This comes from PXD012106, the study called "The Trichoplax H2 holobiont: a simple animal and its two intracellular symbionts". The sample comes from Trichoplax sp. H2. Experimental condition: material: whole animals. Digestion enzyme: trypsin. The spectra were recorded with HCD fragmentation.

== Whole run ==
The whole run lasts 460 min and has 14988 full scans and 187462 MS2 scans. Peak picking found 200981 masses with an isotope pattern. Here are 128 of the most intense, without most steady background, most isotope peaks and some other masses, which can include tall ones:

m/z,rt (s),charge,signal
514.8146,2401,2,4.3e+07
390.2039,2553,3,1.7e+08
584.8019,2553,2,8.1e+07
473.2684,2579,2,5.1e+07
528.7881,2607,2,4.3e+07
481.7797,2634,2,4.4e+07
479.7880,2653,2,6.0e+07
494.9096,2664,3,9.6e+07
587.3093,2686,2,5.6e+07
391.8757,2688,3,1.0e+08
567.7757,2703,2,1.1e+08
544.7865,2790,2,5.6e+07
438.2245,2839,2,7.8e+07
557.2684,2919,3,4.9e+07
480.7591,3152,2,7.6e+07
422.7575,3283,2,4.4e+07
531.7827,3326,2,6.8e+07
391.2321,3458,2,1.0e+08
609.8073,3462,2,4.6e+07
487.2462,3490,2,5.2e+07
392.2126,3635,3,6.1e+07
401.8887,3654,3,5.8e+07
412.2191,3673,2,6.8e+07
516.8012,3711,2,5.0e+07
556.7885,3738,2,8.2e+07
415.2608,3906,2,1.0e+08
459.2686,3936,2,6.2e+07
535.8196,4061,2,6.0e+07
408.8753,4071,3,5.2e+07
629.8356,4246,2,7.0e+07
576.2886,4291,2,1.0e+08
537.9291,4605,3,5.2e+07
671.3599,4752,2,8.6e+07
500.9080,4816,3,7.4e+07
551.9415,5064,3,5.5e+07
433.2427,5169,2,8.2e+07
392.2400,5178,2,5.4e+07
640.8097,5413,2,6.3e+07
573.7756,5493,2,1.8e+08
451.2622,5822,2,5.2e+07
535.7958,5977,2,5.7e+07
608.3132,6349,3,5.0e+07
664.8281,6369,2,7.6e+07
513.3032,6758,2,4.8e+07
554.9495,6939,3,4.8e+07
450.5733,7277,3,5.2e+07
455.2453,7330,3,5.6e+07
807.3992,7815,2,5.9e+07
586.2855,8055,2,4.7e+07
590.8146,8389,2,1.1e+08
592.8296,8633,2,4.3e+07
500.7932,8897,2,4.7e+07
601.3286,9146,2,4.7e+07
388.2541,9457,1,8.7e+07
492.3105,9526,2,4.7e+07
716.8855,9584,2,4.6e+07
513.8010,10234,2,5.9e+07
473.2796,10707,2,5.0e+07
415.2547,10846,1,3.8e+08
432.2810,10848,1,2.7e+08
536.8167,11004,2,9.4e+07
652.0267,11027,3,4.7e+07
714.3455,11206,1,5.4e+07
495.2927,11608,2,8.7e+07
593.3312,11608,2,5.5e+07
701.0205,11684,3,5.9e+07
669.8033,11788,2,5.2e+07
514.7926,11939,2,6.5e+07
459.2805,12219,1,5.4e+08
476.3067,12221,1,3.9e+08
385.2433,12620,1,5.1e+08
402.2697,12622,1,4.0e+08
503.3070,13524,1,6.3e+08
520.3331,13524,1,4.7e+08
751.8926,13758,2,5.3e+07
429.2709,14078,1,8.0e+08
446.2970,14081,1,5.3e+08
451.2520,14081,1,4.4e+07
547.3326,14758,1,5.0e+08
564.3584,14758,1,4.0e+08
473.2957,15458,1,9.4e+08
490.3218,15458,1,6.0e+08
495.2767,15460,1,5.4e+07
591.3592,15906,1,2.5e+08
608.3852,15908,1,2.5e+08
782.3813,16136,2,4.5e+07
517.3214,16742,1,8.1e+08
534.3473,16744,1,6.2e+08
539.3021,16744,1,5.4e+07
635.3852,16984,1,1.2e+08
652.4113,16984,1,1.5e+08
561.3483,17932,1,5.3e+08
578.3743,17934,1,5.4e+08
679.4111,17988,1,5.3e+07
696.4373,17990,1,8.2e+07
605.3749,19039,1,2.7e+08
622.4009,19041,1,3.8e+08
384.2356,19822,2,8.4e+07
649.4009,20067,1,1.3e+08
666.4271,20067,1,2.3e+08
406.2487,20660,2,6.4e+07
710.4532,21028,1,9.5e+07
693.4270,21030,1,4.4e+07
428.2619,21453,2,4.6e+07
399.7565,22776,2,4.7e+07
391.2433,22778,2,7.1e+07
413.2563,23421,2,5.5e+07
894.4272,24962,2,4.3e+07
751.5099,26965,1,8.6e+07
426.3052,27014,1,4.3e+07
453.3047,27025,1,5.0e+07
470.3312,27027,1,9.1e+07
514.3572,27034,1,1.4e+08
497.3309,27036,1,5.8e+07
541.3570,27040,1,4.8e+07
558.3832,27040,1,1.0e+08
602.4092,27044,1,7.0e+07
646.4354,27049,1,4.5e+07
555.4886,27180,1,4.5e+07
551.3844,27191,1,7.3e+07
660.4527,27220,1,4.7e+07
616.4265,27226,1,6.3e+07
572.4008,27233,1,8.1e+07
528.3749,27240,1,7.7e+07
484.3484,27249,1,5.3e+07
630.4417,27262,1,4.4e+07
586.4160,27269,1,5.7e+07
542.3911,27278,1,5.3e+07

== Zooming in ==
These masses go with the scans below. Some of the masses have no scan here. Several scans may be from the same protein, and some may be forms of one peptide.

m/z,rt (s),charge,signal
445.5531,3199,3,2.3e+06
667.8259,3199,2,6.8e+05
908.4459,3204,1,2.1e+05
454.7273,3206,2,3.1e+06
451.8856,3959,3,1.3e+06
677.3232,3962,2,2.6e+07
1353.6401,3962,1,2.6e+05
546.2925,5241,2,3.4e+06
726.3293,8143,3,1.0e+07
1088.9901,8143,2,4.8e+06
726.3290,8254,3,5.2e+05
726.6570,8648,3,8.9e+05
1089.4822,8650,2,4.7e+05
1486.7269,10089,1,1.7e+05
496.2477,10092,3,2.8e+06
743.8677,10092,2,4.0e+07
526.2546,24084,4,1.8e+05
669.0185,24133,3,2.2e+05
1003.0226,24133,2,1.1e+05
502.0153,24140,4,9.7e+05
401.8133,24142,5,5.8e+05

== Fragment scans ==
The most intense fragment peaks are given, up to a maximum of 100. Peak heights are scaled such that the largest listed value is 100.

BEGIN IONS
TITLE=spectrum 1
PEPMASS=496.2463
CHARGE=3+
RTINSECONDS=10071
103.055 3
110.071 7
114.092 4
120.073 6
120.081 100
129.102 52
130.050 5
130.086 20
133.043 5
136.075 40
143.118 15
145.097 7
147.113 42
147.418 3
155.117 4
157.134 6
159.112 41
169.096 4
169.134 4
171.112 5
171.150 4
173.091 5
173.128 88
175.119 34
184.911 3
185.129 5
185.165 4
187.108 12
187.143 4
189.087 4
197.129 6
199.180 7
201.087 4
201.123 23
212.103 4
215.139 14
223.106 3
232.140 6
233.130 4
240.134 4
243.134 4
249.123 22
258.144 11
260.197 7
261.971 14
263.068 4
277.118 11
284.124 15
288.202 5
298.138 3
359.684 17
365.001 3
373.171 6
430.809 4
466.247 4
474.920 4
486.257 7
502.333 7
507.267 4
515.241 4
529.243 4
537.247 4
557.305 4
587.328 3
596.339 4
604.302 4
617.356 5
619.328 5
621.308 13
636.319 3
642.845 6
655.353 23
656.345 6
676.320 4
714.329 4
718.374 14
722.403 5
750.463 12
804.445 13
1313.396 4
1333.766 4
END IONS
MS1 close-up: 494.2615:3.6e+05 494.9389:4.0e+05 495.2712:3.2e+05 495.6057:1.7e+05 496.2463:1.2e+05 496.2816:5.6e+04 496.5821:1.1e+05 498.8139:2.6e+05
Leading candidate: ISGLDPADPNFQGR (secure, 99%)
Protein: Lipase domain-containing protein (TRIADDRAFT_57870, B3S1S7, Trichoplax adhaerens)
Matched peaks:
  120.081 immonium F
  173.128 a2
  175.119 y1
  201.123 b2
  232.140 y2
  240.134 b3-H2O
  258.144 b3
  284.124 internal-DPA
  359.684 y6^2
  373.171 internal-SGLD
  486.257 b5
  507.267 y4
  621.308 y5

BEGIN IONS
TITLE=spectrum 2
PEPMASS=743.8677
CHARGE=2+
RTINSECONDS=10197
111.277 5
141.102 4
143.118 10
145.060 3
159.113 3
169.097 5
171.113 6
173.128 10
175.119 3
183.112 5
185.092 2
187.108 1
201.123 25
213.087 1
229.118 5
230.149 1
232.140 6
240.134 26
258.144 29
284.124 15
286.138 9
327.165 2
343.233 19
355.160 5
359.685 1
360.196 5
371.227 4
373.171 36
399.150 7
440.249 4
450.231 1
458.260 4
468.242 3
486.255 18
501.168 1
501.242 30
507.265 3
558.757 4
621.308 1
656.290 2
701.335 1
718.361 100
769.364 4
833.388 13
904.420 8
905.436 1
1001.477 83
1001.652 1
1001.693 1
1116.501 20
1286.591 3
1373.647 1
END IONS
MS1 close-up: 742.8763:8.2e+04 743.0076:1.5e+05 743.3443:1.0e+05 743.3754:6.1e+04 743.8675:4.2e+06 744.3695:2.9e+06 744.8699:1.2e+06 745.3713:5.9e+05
The same neutral mass as scan 1, in a different charge state, but 2 min later. Recurring here: that scan's b2, b3, b5, y1, y2, y4 and y5.
Leading candidate: ISGLDPADPNFQGR (secure, 99%)
Protein: Lipase domain-containing protein (TRIADDRAFT_57870, B3S1S7, Trichoplax adhaerens)
Matched peaks:
  141.102 internal-PA-CO
  143.118 internal-GL-CO
  145.060 internal-SG
  169.097 internal-PA
  171.113 internal-GL
  173.128 a2
  175.119 y1
  183.112 b2-H2O
  185.092 internal-DP-CO
  201.123 b2
  213.087 internal-DP
  229.118 internal-LD
  230.149 a3
  232.140 y2
  240.134 b3-H2O
  258.144 b3
  284.124 internal-DPA
  286.138 internal-GLD
  343.233 a4
  360.196 y3
  371.227 b4
  373.171 internal-SGLD
  399.150 internal-DPAD
  458.260 a5
  468.242 b5-H2O
  486.255 b5
  501.242 y9^2
  507.265 y4
  558.757 y10^2
  621.308 y5
  701.335 y6-NH3
  718.361 y6
  769.364 b8
  833.388 y7
  904.420 y8
  1001.477 y9
  1116.501 y10
  1373.647 y13

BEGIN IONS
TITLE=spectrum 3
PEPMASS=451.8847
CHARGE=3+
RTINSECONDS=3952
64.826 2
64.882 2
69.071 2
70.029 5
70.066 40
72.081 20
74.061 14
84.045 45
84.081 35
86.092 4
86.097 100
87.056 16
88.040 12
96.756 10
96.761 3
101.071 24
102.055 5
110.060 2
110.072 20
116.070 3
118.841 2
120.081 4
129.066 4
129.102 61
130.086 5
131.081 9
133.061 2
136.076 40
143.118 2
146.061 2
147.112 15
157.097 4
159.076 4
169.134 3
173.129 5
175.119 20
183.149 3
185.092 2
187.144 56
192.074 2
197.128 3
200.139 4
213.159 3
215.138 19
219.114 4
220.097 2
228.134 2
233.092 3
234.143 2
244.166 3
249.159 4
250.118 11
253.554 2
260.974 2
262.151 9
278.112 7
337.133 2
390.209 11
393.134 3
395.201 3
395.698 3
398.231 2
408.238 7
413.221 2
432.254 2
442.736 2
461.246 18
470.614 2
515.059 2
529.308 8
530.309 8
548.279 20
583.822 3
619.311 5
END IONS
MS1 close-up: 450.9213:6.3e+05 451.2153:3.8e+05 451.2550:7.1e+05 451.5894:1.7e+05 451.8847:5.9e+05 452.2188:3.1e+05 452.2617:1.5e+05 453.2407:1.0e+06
Leading candidate: TLNYDQASANTR (secure, 99%)
Protein: Lipase domain-containing protein (TRIADDRAFT_57870, B3S1S7, Trichoplax adhaerens)
Matched peaks:
  74.061 a1
  84.045 immonium Q-NH3
  86.097 immonium L/I
  87.056 immonium N
  88.040 immonium D
  101.071 immonium Q
  136.076 immonium Y
  175.119 y1
  187.144 a2
  197.128 b2-H2O
  215.138 b2
  390.209 y3
  461.246 y4
  548.279 y5
  619.311 y6

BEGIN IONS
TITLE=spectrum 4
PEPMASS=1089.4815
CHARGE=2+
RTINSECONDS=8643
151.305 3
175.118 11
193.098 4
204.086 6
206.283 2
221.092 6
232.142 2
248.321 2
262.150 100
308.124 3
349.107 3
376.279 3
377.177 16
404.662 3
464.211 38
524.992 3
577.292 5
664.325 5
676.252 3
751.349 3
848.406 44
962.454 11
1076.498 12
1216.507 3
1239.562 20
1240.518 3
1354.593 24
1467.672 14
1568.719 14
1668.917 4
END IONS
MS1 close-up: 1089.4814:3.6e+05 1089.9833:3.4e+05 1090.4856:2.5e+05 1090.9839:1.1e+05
Leading candidate: GYSSSQTLDYNNPSSISN(+0.98)SR (secure, 99%)
Protein: Lipase domain-containing protein (TRIADDRAFT_57870, B3S1S7, Trichoplax adhaerens)
Matched peaks:
  175.118 y1
  193.098 a2
  221.092 b2
  262.150 y2
  308.124 b3
  377.177 y3
  464.211 y4
  577.292 y5
  664.325 y6
  751.349 y7
  848.406 y8
  962.454 y9
  1076.498 y10
  1216.507 b11
  1239.562 y11
  1354.593 y12
  1467.672 y13
  1568.719 y14

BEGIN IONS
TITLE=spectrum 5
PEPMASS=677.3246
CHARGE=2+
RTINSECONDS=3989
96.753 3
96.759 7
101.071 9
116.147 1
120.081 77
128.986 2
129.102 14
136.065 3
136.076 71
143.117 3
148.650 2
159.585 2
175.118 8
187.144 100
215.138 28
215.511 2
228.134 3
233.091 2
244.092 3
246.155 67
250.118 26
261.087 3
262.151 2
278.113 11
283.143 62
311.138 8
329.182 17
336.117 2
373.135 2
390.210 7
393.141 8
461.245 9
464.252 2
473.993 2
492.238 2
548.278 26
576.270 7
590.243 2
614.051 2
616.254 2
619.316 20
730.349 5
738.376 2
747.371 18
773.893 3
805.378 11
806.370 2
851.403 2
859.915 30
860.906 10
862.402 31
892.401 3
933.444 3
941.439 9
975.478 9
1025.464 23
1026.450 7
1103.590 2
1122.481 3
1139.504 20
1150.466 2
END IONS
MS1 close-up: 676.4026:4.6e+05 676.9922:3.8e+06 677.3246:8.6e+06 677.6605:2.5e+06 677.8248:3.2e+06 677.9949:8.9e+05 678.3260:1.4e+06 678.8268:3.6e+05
The same neutral mass as scan 3, at another charge. The peaks in common include scan 3's b2, y1, y3, y4, y5 and y6.
Leading candidate: TLNYDQASANTR (secure, 99%)
Protein: Lipase domain-containing protein (TRIADDRAFT_57870, B3S1S7, Trichoplax adhaerens)
Matched peaks:
  101.071 immonium Q
  136.076 immonium Y
  175.118 y1
  187.144 a2
  215.138 b2
  228.134 internal-LN
  244.092 internal-DQ
  250.118 internal-NY-CO
  278.113 internal-NY
  329.182 b3
  390.210 y3
  393.141 internal-NYD
  461.245 y4
  464.252 a4
  492.238 b4
  548.278 y5
  590.243 b5-NH3
  619.316 y6
  730.349 y7-NH3
  747.371 y7
  806.370 b7
  862.402 y8
  1025.464 y9
  1122.481 y10-NH3
  1139.504 y10

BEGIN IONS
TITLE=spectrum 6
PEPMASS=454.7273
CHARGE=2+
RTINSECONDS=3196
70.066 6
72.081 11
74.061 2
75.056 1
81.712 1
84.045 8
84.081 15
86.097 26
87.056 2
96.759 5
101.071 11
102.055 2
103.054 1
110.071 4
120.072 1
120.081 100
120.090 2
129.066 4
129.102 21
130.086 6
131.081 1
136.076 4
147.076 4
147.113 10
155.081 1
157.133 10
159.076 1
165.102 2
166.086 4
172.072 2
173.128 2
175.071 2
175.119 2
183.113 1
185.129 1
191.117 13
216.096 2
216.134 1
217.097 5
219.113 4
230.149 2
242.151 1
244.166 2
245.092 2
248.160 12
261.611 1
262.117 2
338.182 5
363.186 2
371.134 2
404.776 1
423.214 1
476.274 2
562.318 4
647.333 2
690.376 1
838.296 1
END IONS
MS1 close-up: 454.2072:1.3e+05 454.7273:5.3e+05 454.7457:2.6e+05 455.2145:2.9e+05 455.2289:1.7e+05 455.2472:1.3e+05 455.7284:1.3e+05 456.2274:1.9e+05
Leading candidate: FNGNIDTK (secure, 99%)
Protein: Lipase domain-containing protein (TRIADDRAFT_57870, B3S1S7, Trichoplax adhaerens)
Matched peaks:
  74.061 immonium T
  84.081 immonium K-NH3
  86.097 immonium L/I
  87.056 immonium N
  120.081 immonium F
  129.102 y1-H2O
  130.086 y1-NH3
  147.113 y1
  172.072 internal-NG
  230.149 y2-H2O
  245.092 b2-NH3
  248.160 y2
  262.117 b2
  363.186 y3
  476.274 y4
  647.333 y6

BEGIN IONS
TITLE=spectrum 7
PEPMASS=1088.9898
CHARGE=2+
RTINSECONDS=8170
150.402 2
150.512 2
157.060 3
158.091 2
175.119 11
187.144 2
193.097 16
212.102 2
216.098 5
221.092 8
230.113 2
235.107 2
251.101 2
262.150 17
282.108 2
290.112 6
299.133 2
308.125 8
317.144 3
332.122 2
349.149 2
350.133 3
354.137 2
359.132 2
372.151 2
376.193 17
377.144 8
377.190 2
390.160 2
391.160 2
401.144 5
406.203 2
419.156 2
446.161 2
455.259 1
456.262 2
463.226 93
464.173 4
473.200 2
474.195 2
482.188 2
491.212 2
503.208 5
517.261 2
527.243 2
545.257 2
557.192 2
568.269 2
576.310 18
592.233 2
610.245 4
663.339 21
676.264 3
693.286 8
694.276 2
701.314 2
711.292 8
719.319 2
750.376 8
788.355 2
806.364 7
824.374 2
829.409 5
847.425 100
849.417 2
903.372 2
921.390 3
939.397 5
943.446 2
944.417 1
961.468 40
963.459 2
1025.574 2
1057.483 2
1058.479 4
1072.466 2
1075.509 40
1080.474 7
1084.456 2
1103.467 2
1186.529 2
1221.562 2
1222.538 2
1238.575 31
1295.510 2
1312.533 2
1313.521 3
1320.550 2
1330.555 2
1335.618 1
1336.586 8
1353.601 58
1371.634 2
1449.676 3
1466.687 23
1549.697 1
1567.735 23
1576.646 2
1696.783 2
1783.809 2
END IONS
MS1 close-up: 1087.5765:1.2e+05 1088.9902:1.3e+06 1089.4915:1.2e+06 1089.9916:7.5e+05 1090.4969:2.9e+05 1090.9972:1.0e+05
Against scan 4, the neutral mass is about 0.98 Da lighter. The peaks in common include scan 4's b2, b3, y1 and y2. Shifted by that mass: scan 4's y3 to 376.193, y4 to 463.226, y5 to 576.310, y6 to 663.339, y7 to 750.376.
Leading candidate: GYSSSQTLDYNNPSSISNSR (secure, 99%)
Protein: Lipase domain-containing protein (TRIADDRAFT_57870, B3S1S7, Trichoplax adhaerens)
Matched peaks:
  158.091 y1-NH3
  175.119 y1
  193.097 a2
  212.102 internal-NP
  216.098 internal-SQ
  221.092 b2
  230.113 internal-QT
  251.101 internal-YS
  262.150 y2
  290.112 b3-H2O
  299.133 internal-NPS
  308.125 b3
  317.144 internal-SQT
  376.193 y3
  377.144 b4-H2O
  390.160 internal-SSSQ
  463.226 y4
  464.173 b5-H2O
  482.188 b5
  576.310 y5
  592.233 b6-H2O
  610.245 b6
  663.339 y6
  693.286 b7-H2O
  711.292 b7
  750.376 y7
  806.364 b8-H2O
  824.374 b8
  829.409 y8-H2O
  847.425 y8
  921.390 b9-H2O
  939.397 b9
  961.468 y9
  1058.479 y10-NH3
  1075.509 y10
  1080.474 p-NH3^2
  1084.456 b10-H2O
  1238.575 y11
  1312.533 b12-H2O
  1313.521 b12-NH3
  1330.555 b12
  1336.586 y12-NH3
  1353.601 y12
  1466.687 y13
  1567.735 y14

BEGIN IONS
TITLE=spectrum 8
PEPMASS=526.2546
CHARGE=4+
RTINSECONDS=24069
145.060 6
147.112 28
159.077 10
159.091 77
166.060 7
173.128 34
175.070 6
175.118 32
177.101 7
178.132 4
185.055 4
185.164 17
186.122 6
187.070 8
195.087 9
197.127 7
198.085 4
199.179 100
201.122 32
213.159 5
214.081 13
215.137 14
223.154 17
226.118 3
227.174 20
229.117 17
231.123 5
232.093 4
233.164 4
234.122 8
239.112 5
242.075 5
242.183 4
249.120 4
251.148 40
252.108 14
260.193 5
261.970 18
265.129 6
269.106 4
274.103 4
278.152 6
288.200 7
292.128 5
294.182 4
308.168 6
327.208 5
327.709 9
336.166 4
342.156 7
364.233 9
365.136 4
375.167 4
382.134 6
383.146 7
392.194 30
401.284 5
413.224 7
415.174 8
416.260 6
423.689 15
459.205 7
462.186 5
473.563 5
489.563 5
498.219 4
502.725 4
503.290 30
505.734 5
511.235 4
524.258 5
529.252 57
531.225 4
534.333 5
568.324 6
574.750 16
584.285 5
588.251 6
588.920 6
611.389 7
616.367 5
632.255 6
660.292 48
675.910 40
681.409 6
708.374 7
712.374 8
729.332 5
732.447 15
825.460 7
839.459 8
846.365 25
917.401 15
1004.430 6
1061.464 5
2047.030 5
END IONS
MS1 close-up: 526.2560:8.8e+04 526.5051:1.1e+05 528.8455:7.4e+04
Leading candidate: IIIHGFSADSGSAWMHNMK (secure, 99%)
Protein: Lipase domain-containing protein (TRIADDRAFT_57870, B3S1S7, Trichoplax adhaerens)
Matched peaks:
  145.060 internal-SG
  147.112 y1
  159.077 internal-SA
  159.091 immonium W
  187.070 internal-AD
  195.087 internal-HG
  199.179 a2
  214.081 internal-SGS-H2O
  223.154 internal-IH-CO
  227.174 b2
  232.093 internal-SGS
  251.148 internal-IH
  252.108 internal-HN
  265.129 y4^2
  269.106 internal-MH
  274.103 internal-SAD
  278.152 y2
  292.128 internal-GFS
  308.168 internal-IHG
  342.156 internal-HGF
  364.233 internal-IIH
  375.167 y3-NH3
  383.146 internal-MHN
  392.194 y3
  415.174 y6-NH3^2
  423.689 y6^2
  459.205 y7^2
  502.725 y8^2
  529.252 y4
  531.225 y9^2
  534.333 b5
  574.750 y10^2
  584.285 b12-H2O^2
  588.251 y16^3
  632.255 y11^2
  660.292 y5
  681.409 b6
  839.459 b8
  846.365 y6
  917.401 y7
  1004.430 y8
  1061.464 y9

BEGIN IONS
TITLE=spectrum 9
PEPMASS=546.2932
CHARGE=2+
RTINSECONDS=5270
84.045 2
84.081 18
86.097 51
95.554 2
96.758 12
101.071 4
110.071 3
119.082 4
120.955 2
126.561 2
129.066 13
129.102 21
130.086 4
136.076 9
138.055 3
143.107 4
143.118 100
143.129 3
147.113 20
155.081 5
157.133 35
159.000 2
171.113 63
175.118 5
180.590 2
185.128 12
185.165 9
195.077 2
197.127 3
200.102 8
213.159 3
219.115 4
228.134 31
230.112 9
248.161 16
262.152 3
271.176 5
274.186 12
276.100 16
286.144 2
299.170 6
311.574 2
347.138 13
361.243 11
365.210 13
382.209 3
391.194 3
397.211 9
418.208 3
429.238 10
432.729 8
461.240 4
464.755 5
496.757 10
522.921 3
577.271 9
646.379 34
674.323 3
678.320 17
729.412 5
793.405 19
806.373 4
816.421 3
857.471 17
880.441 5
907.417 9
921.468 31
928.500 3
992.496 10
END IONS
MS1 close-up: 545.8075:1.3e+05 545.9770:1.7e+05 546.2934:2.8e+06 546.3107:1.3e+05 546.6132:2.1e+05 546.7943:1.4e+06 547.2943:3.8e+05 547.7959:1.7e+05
Leading candidate: VAGAM(+15.99)VGELTK (secure, 99%)
Protein: Lipase domain-containing protein (TRIADDRAFT_57870, B3S1S7, Trichoplax adhaerens)
Matched peaks:
  84.045 immonium E-H2O
  84.081 immonium K-NH3
  86.097 immonium L/I
  101.071 internal-AG-CO
  129.066 internal-AG
  129.102 y1-H2O
  130.086 y1-NH3
  143.118 a2
  147.113 y1
  171.113 b2
  200.102 internal-AGA
  228.134 b3
  248.161 y2
  271.176 a4
  276.100 internal-GAM(+15.99)
  299.170 b4
  347.138 internal-AGAM(+15.99)
  361.243 y3
  365.210 y7-CH4SO^2
  382.209 b5-CH4SO
  397.211 y7^2
  429.238 y9-CH4SO^2
  432.729 y8^2
  461.240 y9^2
  464.755 y10-CH4SO^2
  496.757 y10^2
  646.379 y6
  729.412 y7-CH4SO
  793.405 y7
  857.471 y9-CH4SO
  921.468 y9
  992.496 y10

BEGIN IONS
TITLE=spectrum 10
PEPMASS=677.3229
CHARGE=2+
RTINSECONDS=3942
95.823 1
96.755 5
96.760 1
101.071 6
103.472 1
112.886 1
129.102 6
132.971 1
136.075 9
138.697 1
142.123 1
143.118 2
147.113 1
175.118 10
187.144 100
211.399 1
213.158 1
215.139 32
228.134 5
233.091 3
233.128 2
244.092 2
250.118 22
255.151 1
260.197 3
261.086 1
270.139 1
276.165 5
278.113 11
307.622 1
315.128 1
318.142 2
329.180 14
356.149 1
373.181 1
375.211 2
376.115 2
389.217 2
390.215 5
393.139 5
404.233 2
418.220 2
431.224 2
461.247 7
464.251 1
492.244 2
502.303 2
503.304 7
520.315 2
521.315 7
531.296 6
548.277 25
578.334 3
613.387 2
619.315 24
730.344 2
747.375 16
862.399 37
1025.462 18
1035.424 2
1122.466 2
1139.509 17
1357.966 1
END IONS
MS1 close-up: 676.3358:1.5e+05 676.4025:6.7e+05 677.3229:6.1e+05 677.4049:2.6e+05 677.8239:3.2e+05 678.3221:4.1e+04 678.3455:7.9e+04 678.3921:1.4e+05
The same neutral mass as scan 3, at another charge and at about the same time. The peaks in common include scan 3's b2, y1, y4, y5 and y6.
Leading candidate: TLNYDQASANTR (secure, 99%)
Protein: Lipase domain-containing protein (TRIADDRAFT_57870, B3S1S7, Trichoplax adhaerens)
Matched peaks:
  101.071 immonium Q
  136.075 immonium Y
  175.118 y1
  187.144 a2
  215.139 b2
  228.134 internal-LN
  244.092 internal-DQ
  250.118 internal-NY-CO
  276.165 y2
  278.113 internal-NY
  315.128 internal-DQA
  329.180 b3
  373.181 y3-NH3
  393.139 internal-NYD
  461.247 y4
  464.251 a4
  492.244 b4
  548.277 y5
  619.315 y6
  730.344 y7-NH3
  747.375 y7
  862.399 y8
  1025.462 y9
  1139.509 y10

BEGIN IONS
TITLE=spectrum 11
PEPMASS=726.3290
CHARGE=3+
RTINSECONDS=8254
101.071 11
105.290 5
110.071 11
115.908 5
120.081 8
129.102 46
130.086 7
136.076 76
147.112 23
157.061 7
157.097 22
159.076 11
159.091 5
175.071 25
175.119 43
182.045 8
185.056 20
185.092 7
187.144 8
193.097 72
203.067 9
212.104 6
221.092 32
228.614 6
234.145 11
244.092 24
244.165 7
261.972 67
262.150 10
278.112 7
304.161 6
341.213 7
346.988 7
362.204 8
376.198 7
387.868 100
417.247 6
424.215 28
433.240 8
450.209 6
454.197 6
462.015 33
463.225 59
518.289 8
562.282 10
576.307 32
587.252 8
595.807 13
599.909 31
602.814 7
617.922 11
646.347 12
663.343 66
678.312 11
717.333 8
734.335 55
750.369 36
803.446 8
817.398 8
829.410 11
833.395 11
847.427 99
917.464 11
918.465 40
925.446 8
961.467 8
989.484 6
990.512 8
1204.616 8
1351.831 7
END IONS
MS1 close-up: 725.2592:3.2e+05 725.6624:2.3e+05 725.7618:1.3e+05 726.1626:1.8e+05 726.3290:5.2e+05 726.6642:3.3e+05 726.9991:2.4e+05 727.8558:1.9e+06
The same neutral mass as scan 7, at another charge. The peaks in common include that scan's y2, y3, y4, y5, y6, y7, y8 and y9.
Leading candidate: GYSSSQTLDYNNPSSISNSR (secure, 99%)
Protein: Lipase domain-containing protein (TRIADDRAFT_57870, B3S1S7, Trichoplax adhaerens)
Matched peaks:
  101.071 immonium Q
  136.076 immonium Y
  157.061 internal-SS-H2O
  157.097 internal-PS-CO
  175.071 internal-SS
  175.119 y1
  185.092 internal-PS
  193.097 a2
  212.104 internal-NP
  221.092 b2
  262.150 y2
  278.112 internal-YN
  376.198 y3
  424.215 y8^2
  463.225 y4
  576.307 y5
  663.343 y6
  750.369 y7
  829.410 y8-H2O
  847.427 y8
  961.467 y9

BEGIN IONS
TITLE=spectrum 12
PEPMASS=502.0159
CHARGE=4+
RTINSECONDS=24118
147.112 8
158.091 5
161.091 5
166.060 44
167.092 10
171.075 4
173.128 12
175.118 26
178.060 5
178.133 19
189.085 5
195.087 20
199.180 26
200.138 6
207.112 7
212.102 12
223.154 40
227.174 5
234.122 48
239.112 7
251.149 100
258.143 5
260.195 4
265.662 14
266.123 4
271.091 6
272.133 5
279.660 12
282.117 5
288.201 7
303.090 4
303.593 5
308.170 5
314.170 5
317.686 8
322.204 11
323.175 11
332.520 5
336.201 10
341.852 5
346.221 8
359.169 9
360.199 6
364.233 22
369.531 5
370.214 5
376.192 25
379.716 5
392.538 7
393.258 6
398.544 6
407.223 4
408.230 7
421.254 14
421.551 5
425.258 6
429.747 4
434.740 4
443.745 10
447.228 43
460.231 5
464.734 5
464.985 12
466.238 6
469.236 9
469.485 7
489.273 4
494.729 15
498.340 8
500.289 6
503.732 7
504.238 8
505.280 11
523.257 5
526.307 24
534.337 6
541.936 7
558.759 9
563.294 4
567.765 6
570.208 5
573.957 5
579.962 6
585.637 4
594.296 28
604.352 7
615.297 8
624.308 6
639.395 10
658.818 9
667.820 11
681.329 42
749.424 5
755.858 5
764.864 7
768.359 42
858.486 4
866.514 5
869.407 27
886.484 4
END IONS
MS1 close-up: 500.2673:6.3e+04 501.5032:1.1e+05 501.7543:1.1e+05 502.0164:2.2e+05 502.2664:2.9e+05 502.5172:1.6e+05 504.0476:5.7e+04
Leading candidate: IHLIGHSLGAHTSSFASNR (secure, 99%)
Protein: Lipase domain-containing protein (TRIADDRAFT_57870, B3S1S7, Trichoplax adhaerens)
Matched peaks:
  158.091 y1-NH3
  161.091 internal-TS-CO
  171.075 internal-TS-H2O
  175.118 y1
  189.085 internal-TS
  199.180 internal-LI-CO
  223.154 a2
  227.174 internal-LI
  239.112 internal-HT
  251.149 b2
  258.143 internal-SLG
  266.123 internal-GAH
  272.133 y2-NH3
  282.117 internal-GHS
  308.170 internal-IGH
  336.201 b6^2
  346.221 b3-H2O
  359.169 y3-NH3
  364.233 b3
  376.192 y3
  379.716 b7^2
  421.254 internal-HLIG
  447.228 y4
  494.729 y9-H2O^2
  500.289 b10^2
  503.732 y9^2
  504.238 y9^2 isotope
  534.337 b5
  558.759 y11-H2O^2
  567.765 y11^2
  585.637 y17^3
  594.296 y5
  615.297 y12-H2O^2
  624.308 y12^2
  658.818 y13-H2O^2
  667.820 y13^2
  681.329 y6
  755.858 y15-H2O^2
  764.864 y15^2
  768.359 y7
  869.407 y8
Looks chimeric with: GHM(+15.99)NNNPNLENLLTHIR/4 at m/z 501.50, with b2 195.087, y2 288.201, y3 425.258, y4 526.307, b5 570.208, y5 639.395, y7 866.514

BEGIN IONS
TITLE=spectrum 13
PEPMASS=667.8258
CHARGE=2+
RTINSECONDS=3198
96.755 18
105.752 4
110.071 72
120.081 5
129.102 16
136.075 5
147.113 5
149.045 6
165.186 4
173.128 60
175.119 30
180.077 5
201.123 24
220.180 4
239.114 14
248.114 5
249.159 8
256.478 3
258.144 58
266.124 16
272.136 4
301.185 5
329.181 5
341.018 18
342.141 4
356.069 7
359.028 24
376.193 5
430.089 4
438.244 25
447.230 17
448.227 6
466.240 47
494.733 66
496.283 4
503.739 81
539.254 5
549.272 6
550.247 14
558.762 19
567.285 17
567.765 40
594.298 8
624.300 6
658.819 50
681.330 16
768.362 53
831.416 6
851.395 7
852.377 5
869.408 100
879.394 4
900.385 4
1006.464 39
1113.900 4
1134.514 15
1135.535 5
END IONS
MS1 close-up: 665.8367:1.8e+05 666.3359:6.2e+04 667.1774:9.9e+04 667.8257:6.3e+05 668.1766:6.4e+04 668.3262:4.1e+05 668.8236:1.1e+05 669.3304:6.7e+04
Compared with scan 12, this peptide measures about 670.40 Da lighter. Recurring here: that scan's y3, y4, y5, y6, y7, y8, y9^2 and y11^2.
Leading candidate: SLGAHTSSFASNR (secure, 99%)
Protein: Lipase domain-containing protein (TRIADDRAFT_57870, B3S1S7, Trichoplax adhaerens)
Matched peaks:
  110.071 immonium H
  120.081 immonium F
  173.128 a2
  175.119 y1
  201.123 b2
  239.114 internal-HT
  258.144 b3
  266.124 internal-GAH
  272.136 y2-NH3
  301.185 a4
  329.181 b4
  376.193 y3
  438.244 a5
  447.230 y4
  448.227 b5-H2O
  466.240 b5
  494.733 y9-H2O^2
  503.739 y9^2
  539.254 y10^2
  549.272 b6-H2O
  558.762 y11-H2O^2
  567.285 b6
  567.765 y11^2
  594.298 y5
  658.819 p-H2O^2
  681.330 y6
  768.362 y7
  851.395 y8-H2O
  852.377 y8-NH3
  869.408 y8
  1006.464 y9

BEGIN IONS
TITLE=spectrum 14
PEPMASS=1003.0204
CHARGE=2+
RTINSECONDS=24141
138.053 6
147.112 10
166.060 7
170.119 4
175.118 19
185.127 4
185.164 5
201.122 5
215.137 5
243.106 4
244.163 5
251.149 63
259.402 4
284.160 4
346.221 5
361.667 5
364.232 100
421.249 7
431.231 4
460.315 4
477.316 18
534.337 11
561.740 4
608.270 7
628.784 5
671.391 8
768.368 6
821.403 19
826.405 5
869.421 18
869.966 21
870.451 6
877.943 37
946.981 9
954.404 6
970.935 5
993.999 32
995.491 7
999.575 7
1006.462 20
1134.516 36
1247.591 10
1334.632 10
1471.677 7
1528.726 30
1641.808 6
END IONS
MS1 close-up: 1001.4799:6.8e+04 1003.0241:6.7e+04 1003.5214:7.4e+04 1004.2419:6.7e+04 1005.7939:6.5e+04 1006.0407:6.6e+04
The same neutral mass as scan 12, at another charge and at about the same time. The peaks in common include that scan's b2, b3, b5, y1, y7 and y8.
Leading candidate: IHLIGHSLGAHTSSFASNR (secure, 99%)
Protein: Lipase domain-containing protein (TRIADDRAFT_57870, B3S1S7, Trichoplax adhaerens)
Matched peaks:
  175.118 y1
  201.122 internal-SL
  251.149 b2
  346.221 b3-H2O
  364.232 b3
  477.316 b4
  534.337 b5
  671.391 b6
  768.368 y7
  821.403 y16^2
  869.421 y8
  877.943 y17^2
  993.999 p-H2O^2
  999.575 b10
  1006.462 y9
  1134.516 y11
  1247.591 y12
  1334.632 y13
  1471.677 y14
  1528.726 y15
  1641.808 y16

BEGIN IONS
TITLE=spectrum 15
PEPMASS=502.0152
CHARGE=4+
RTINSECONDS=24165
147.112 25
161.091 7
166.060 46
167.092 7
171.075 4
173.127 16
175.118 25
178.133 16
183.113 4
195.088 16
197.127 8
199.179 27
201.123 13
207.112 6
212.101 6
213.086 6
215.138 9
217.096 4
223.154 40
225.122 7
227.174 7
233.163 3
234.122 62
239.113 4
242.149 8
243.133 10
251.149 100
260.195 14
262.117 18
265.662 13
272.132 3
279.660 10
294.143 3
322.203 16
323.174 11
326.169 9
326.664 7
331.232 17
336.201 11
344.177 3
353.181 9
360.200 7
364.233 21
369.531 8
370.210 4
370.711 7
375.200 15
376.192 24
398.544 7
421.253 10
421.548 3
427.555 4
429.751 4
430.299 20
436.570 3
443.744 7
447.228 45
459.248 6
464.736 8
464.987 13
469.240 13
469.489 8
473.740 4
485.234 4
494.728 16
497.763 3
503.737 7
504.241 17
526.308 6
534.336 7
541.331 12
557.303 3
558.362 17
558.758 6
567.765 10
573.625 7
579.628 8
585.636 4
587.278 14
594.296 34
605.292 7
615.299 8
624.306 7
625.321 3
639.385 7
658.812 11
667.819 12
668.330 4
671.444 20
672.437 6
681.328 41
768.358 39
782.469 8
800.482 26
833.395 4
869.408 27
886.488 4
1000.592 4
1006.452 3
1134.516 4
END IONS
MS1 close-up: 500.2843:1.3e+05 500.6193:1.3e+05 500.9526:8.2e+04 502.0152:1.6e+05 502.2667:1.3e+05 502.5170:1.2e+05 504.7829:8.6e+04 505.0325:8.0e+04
Same precursor as scan 12. Recurring here: scan 12's y6, y7, y8, y9^2, y11^2, y12^2, y13^2 and y17^3.
Leading candidate: IHLIGHSLGAHTSSFASNR (secure, 99%)
Protein: Lipase domain-containing protein (TRIADDRAFT_57870, B3S1S7, Trichoplax adhaerens)
Matched peaks:
  175.118 y1
  223.154 a2
  242.149 internal-LGA
  251.149 b2
  272.132 y2-NH3
  336.201 b6^2
  364.233 b3
  370.711 b7-H2O^2
  376.192 y3
  421.253 internal-HLIG
  447.228 y4
  473.740 y18^4
  494.728 y9-H2O^2
  503.737 y9^2
  534.336 b5
  558.758 y11-H2O^2
  567.765 y11^2
  585.636 y17^3
  594.296 y5
  615.299 y12-H2O^2
  624.306 y12^2
  658.812 y13-H2O^2
  667.819 y13^2
  681.328 y6
  768.358 y7
  869.408 y8
  1134.516 y11
Looks chimeric with: NFLETVELQVALK/3 at m/z 501.95, with y1 147.112, y2 260.195, b2 262.117, y3 331.232, b3 375.200, y4 430.299, b4 504.241, b5 605.292, y6 671.444, y7 800.482, b7 833.395, y9 1000.592

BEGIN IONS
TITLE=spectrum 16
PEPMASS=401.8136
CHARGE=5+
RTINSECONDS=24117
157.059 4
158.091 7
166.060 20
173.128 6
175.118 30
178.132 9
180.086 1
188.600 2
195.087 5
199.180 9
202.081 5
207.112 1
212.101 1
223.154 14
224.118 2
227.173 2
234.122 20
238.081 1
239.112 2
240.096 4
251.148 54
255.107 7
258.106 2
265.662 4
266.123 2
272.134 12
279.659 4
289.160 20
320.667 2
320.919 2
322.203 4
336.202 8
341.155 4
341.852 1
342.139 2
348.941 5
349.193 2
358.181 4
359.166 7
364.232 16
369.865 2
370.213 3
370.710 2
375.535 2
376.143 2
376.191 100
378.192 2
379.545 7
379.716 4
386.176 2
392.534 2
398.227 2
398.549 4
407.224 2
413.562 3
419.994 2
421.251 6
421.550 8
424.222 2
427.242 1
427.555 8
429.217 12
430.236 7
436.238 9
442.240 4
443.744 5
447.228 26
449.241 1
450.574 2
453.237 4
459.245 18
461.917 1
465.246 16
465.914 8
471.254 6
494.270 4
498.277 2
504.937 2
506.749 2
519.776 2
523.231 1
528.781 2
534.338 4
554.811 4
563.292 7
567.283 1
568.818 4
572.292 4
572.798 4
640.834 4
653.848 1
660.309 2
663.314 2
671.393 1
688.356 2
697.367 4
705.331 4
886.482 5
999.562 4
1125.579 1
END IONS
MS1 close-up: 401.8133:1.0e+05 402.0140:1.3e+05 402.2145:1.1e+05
Same neutral mass as scan 15, at another charge. The peaks in common include that scan's b2, b3, b5, b6^2, y1, y3 and y4.
Leading candidate: IHLIGHSLGAHTSSFASNR (secure, 99%)
Protein: Lipase domain-containing protein (TRIADDRAFT_57870, B3S1S7, Trichoplax adhaerens)
Matched peaks:
  158.091 y1-NH3
  175.118 y1
  180.086 y3-NH3^2
  188.600 y3^2
  195.087 internal-GH
  199.180 internal-LI-CO
  202.081 internal-SN
  223.154 a2
  224.118 y4^2
  227.173 internal-LI
  239.112 internal-HT
  251.148 b2
  266.123 internal-GAH
  272.134 y2-NH3
  289.160 y2
  336.202 b6^2
  358.181 y3-H2O
  359.166 y3-NH3
  364.232 b3
  370.710 b7-H2O^2
  376.191 y3
  379.545 b11^3
  379.716 b7^2
  421.251 internal-HLIG
  429.217 y4-H2O
  442.240 b13^3
  447.228 y4
  471.254 b14^3
  534.338 b5
  568.818 b11^2
  653.848 b13-H2O^2
  663.314 y6-H2O
  671.393 b6
  697.367 b14-H2O^2
  999.562 b10

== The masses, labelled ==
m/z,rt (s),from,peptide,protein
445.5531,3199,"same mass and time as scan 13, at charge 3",SLGAHTSSFASNR,Lipase domain-containing protein (B3S1S7)
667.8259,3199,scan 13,SLGAHTSSFASNR,Lipase domain-containing protein (B3S1S7)
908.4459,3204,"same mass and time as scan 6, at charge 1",FNGNIDTK,Lipase domain-containing protein (B3S1S7)
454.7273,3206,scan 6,FNGNIDTK,Lipase domain-containing protein (B3S1S7)
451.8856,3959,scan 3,TLNYDQASANTR,Lipase domain-containing protein (B3S1S7)
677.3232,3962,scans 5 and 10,TLNYDQASANTR,Lipase domain-containing protein (B3S1S7)
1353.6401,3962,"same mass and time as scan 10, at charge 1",TLNYDQASANTR,Lipase domain-containing protein (B3S1S7)
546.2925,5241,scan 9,VAGAM(+15.99)VGELTK,Lipase domain-containing protein (B3S1S7)
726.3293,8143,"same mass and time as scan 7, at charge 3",GYSSSQTLDYNNPSSISNSR,Lipase domain-containing protein (B3S1S7)
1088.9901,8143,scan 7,GYSSSQTLDYNNPSSISNSR,Lipase domain-containing protein (B3S1S7)
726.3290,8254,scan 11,GYSSSQTLDYNNPSSISNSR,Lipase domain-containing protein (B3S1S7)
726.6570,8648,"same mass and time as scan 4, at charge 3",GYSSSQTLDYNNPSSISN(+0.98)SR,Lipase domain-containing protein (B3S1S7)
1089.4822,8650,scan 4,GYSSSQTLDYNNPSSISN(+0.98)SR,Lipase domain-containing protein (B3S1S7)
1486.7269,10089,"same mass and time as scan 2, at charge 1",ISGLDPADPNFQGR,Lipase domain-containing protein (B3S1S7)
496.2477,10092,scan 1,ISGLDPADPNFQGR,Lipase domain-containing protein (B3S1S7)
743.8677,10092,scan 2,ISGLDPADPNFQGR,Lipase domain-containing protein (B3S1S7)
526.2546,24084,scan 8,IIIHGFSADSGSAWMHNMK,Lipase domain-containing protein (B3S1S7)
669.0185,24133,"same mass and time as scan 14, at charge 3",IHLIGHSLGAHTSSFASNR,Lipase domain-containing protein (B3S1S7)
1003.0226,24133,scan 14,IHLIGHSLGAHTSSFASNR,Lipase domain-containing protein (B3S1S7)
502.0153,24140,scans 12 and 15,IHLIGHSLGAHTSSFASNR,Lipase domain-containing protein (B3S1S7)
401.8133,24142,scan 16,IHLIGHSLGAHTSSFASNR,Lipase domain-containing protein (B3S1S7)

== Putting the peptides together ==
- Scans 1, 2, 3, 4, 5, 6, 7, 8, 9, 10, 11, 12, 13, 14, 15 and 16: 8 peptides of Lipase domain-containing protein (TRIADDRAFT_57870, B3S1S7, Trichoplax adhaerens). These scans cover residues 39-85, 107-129, 138-156 and 163-176 of its 352 residues.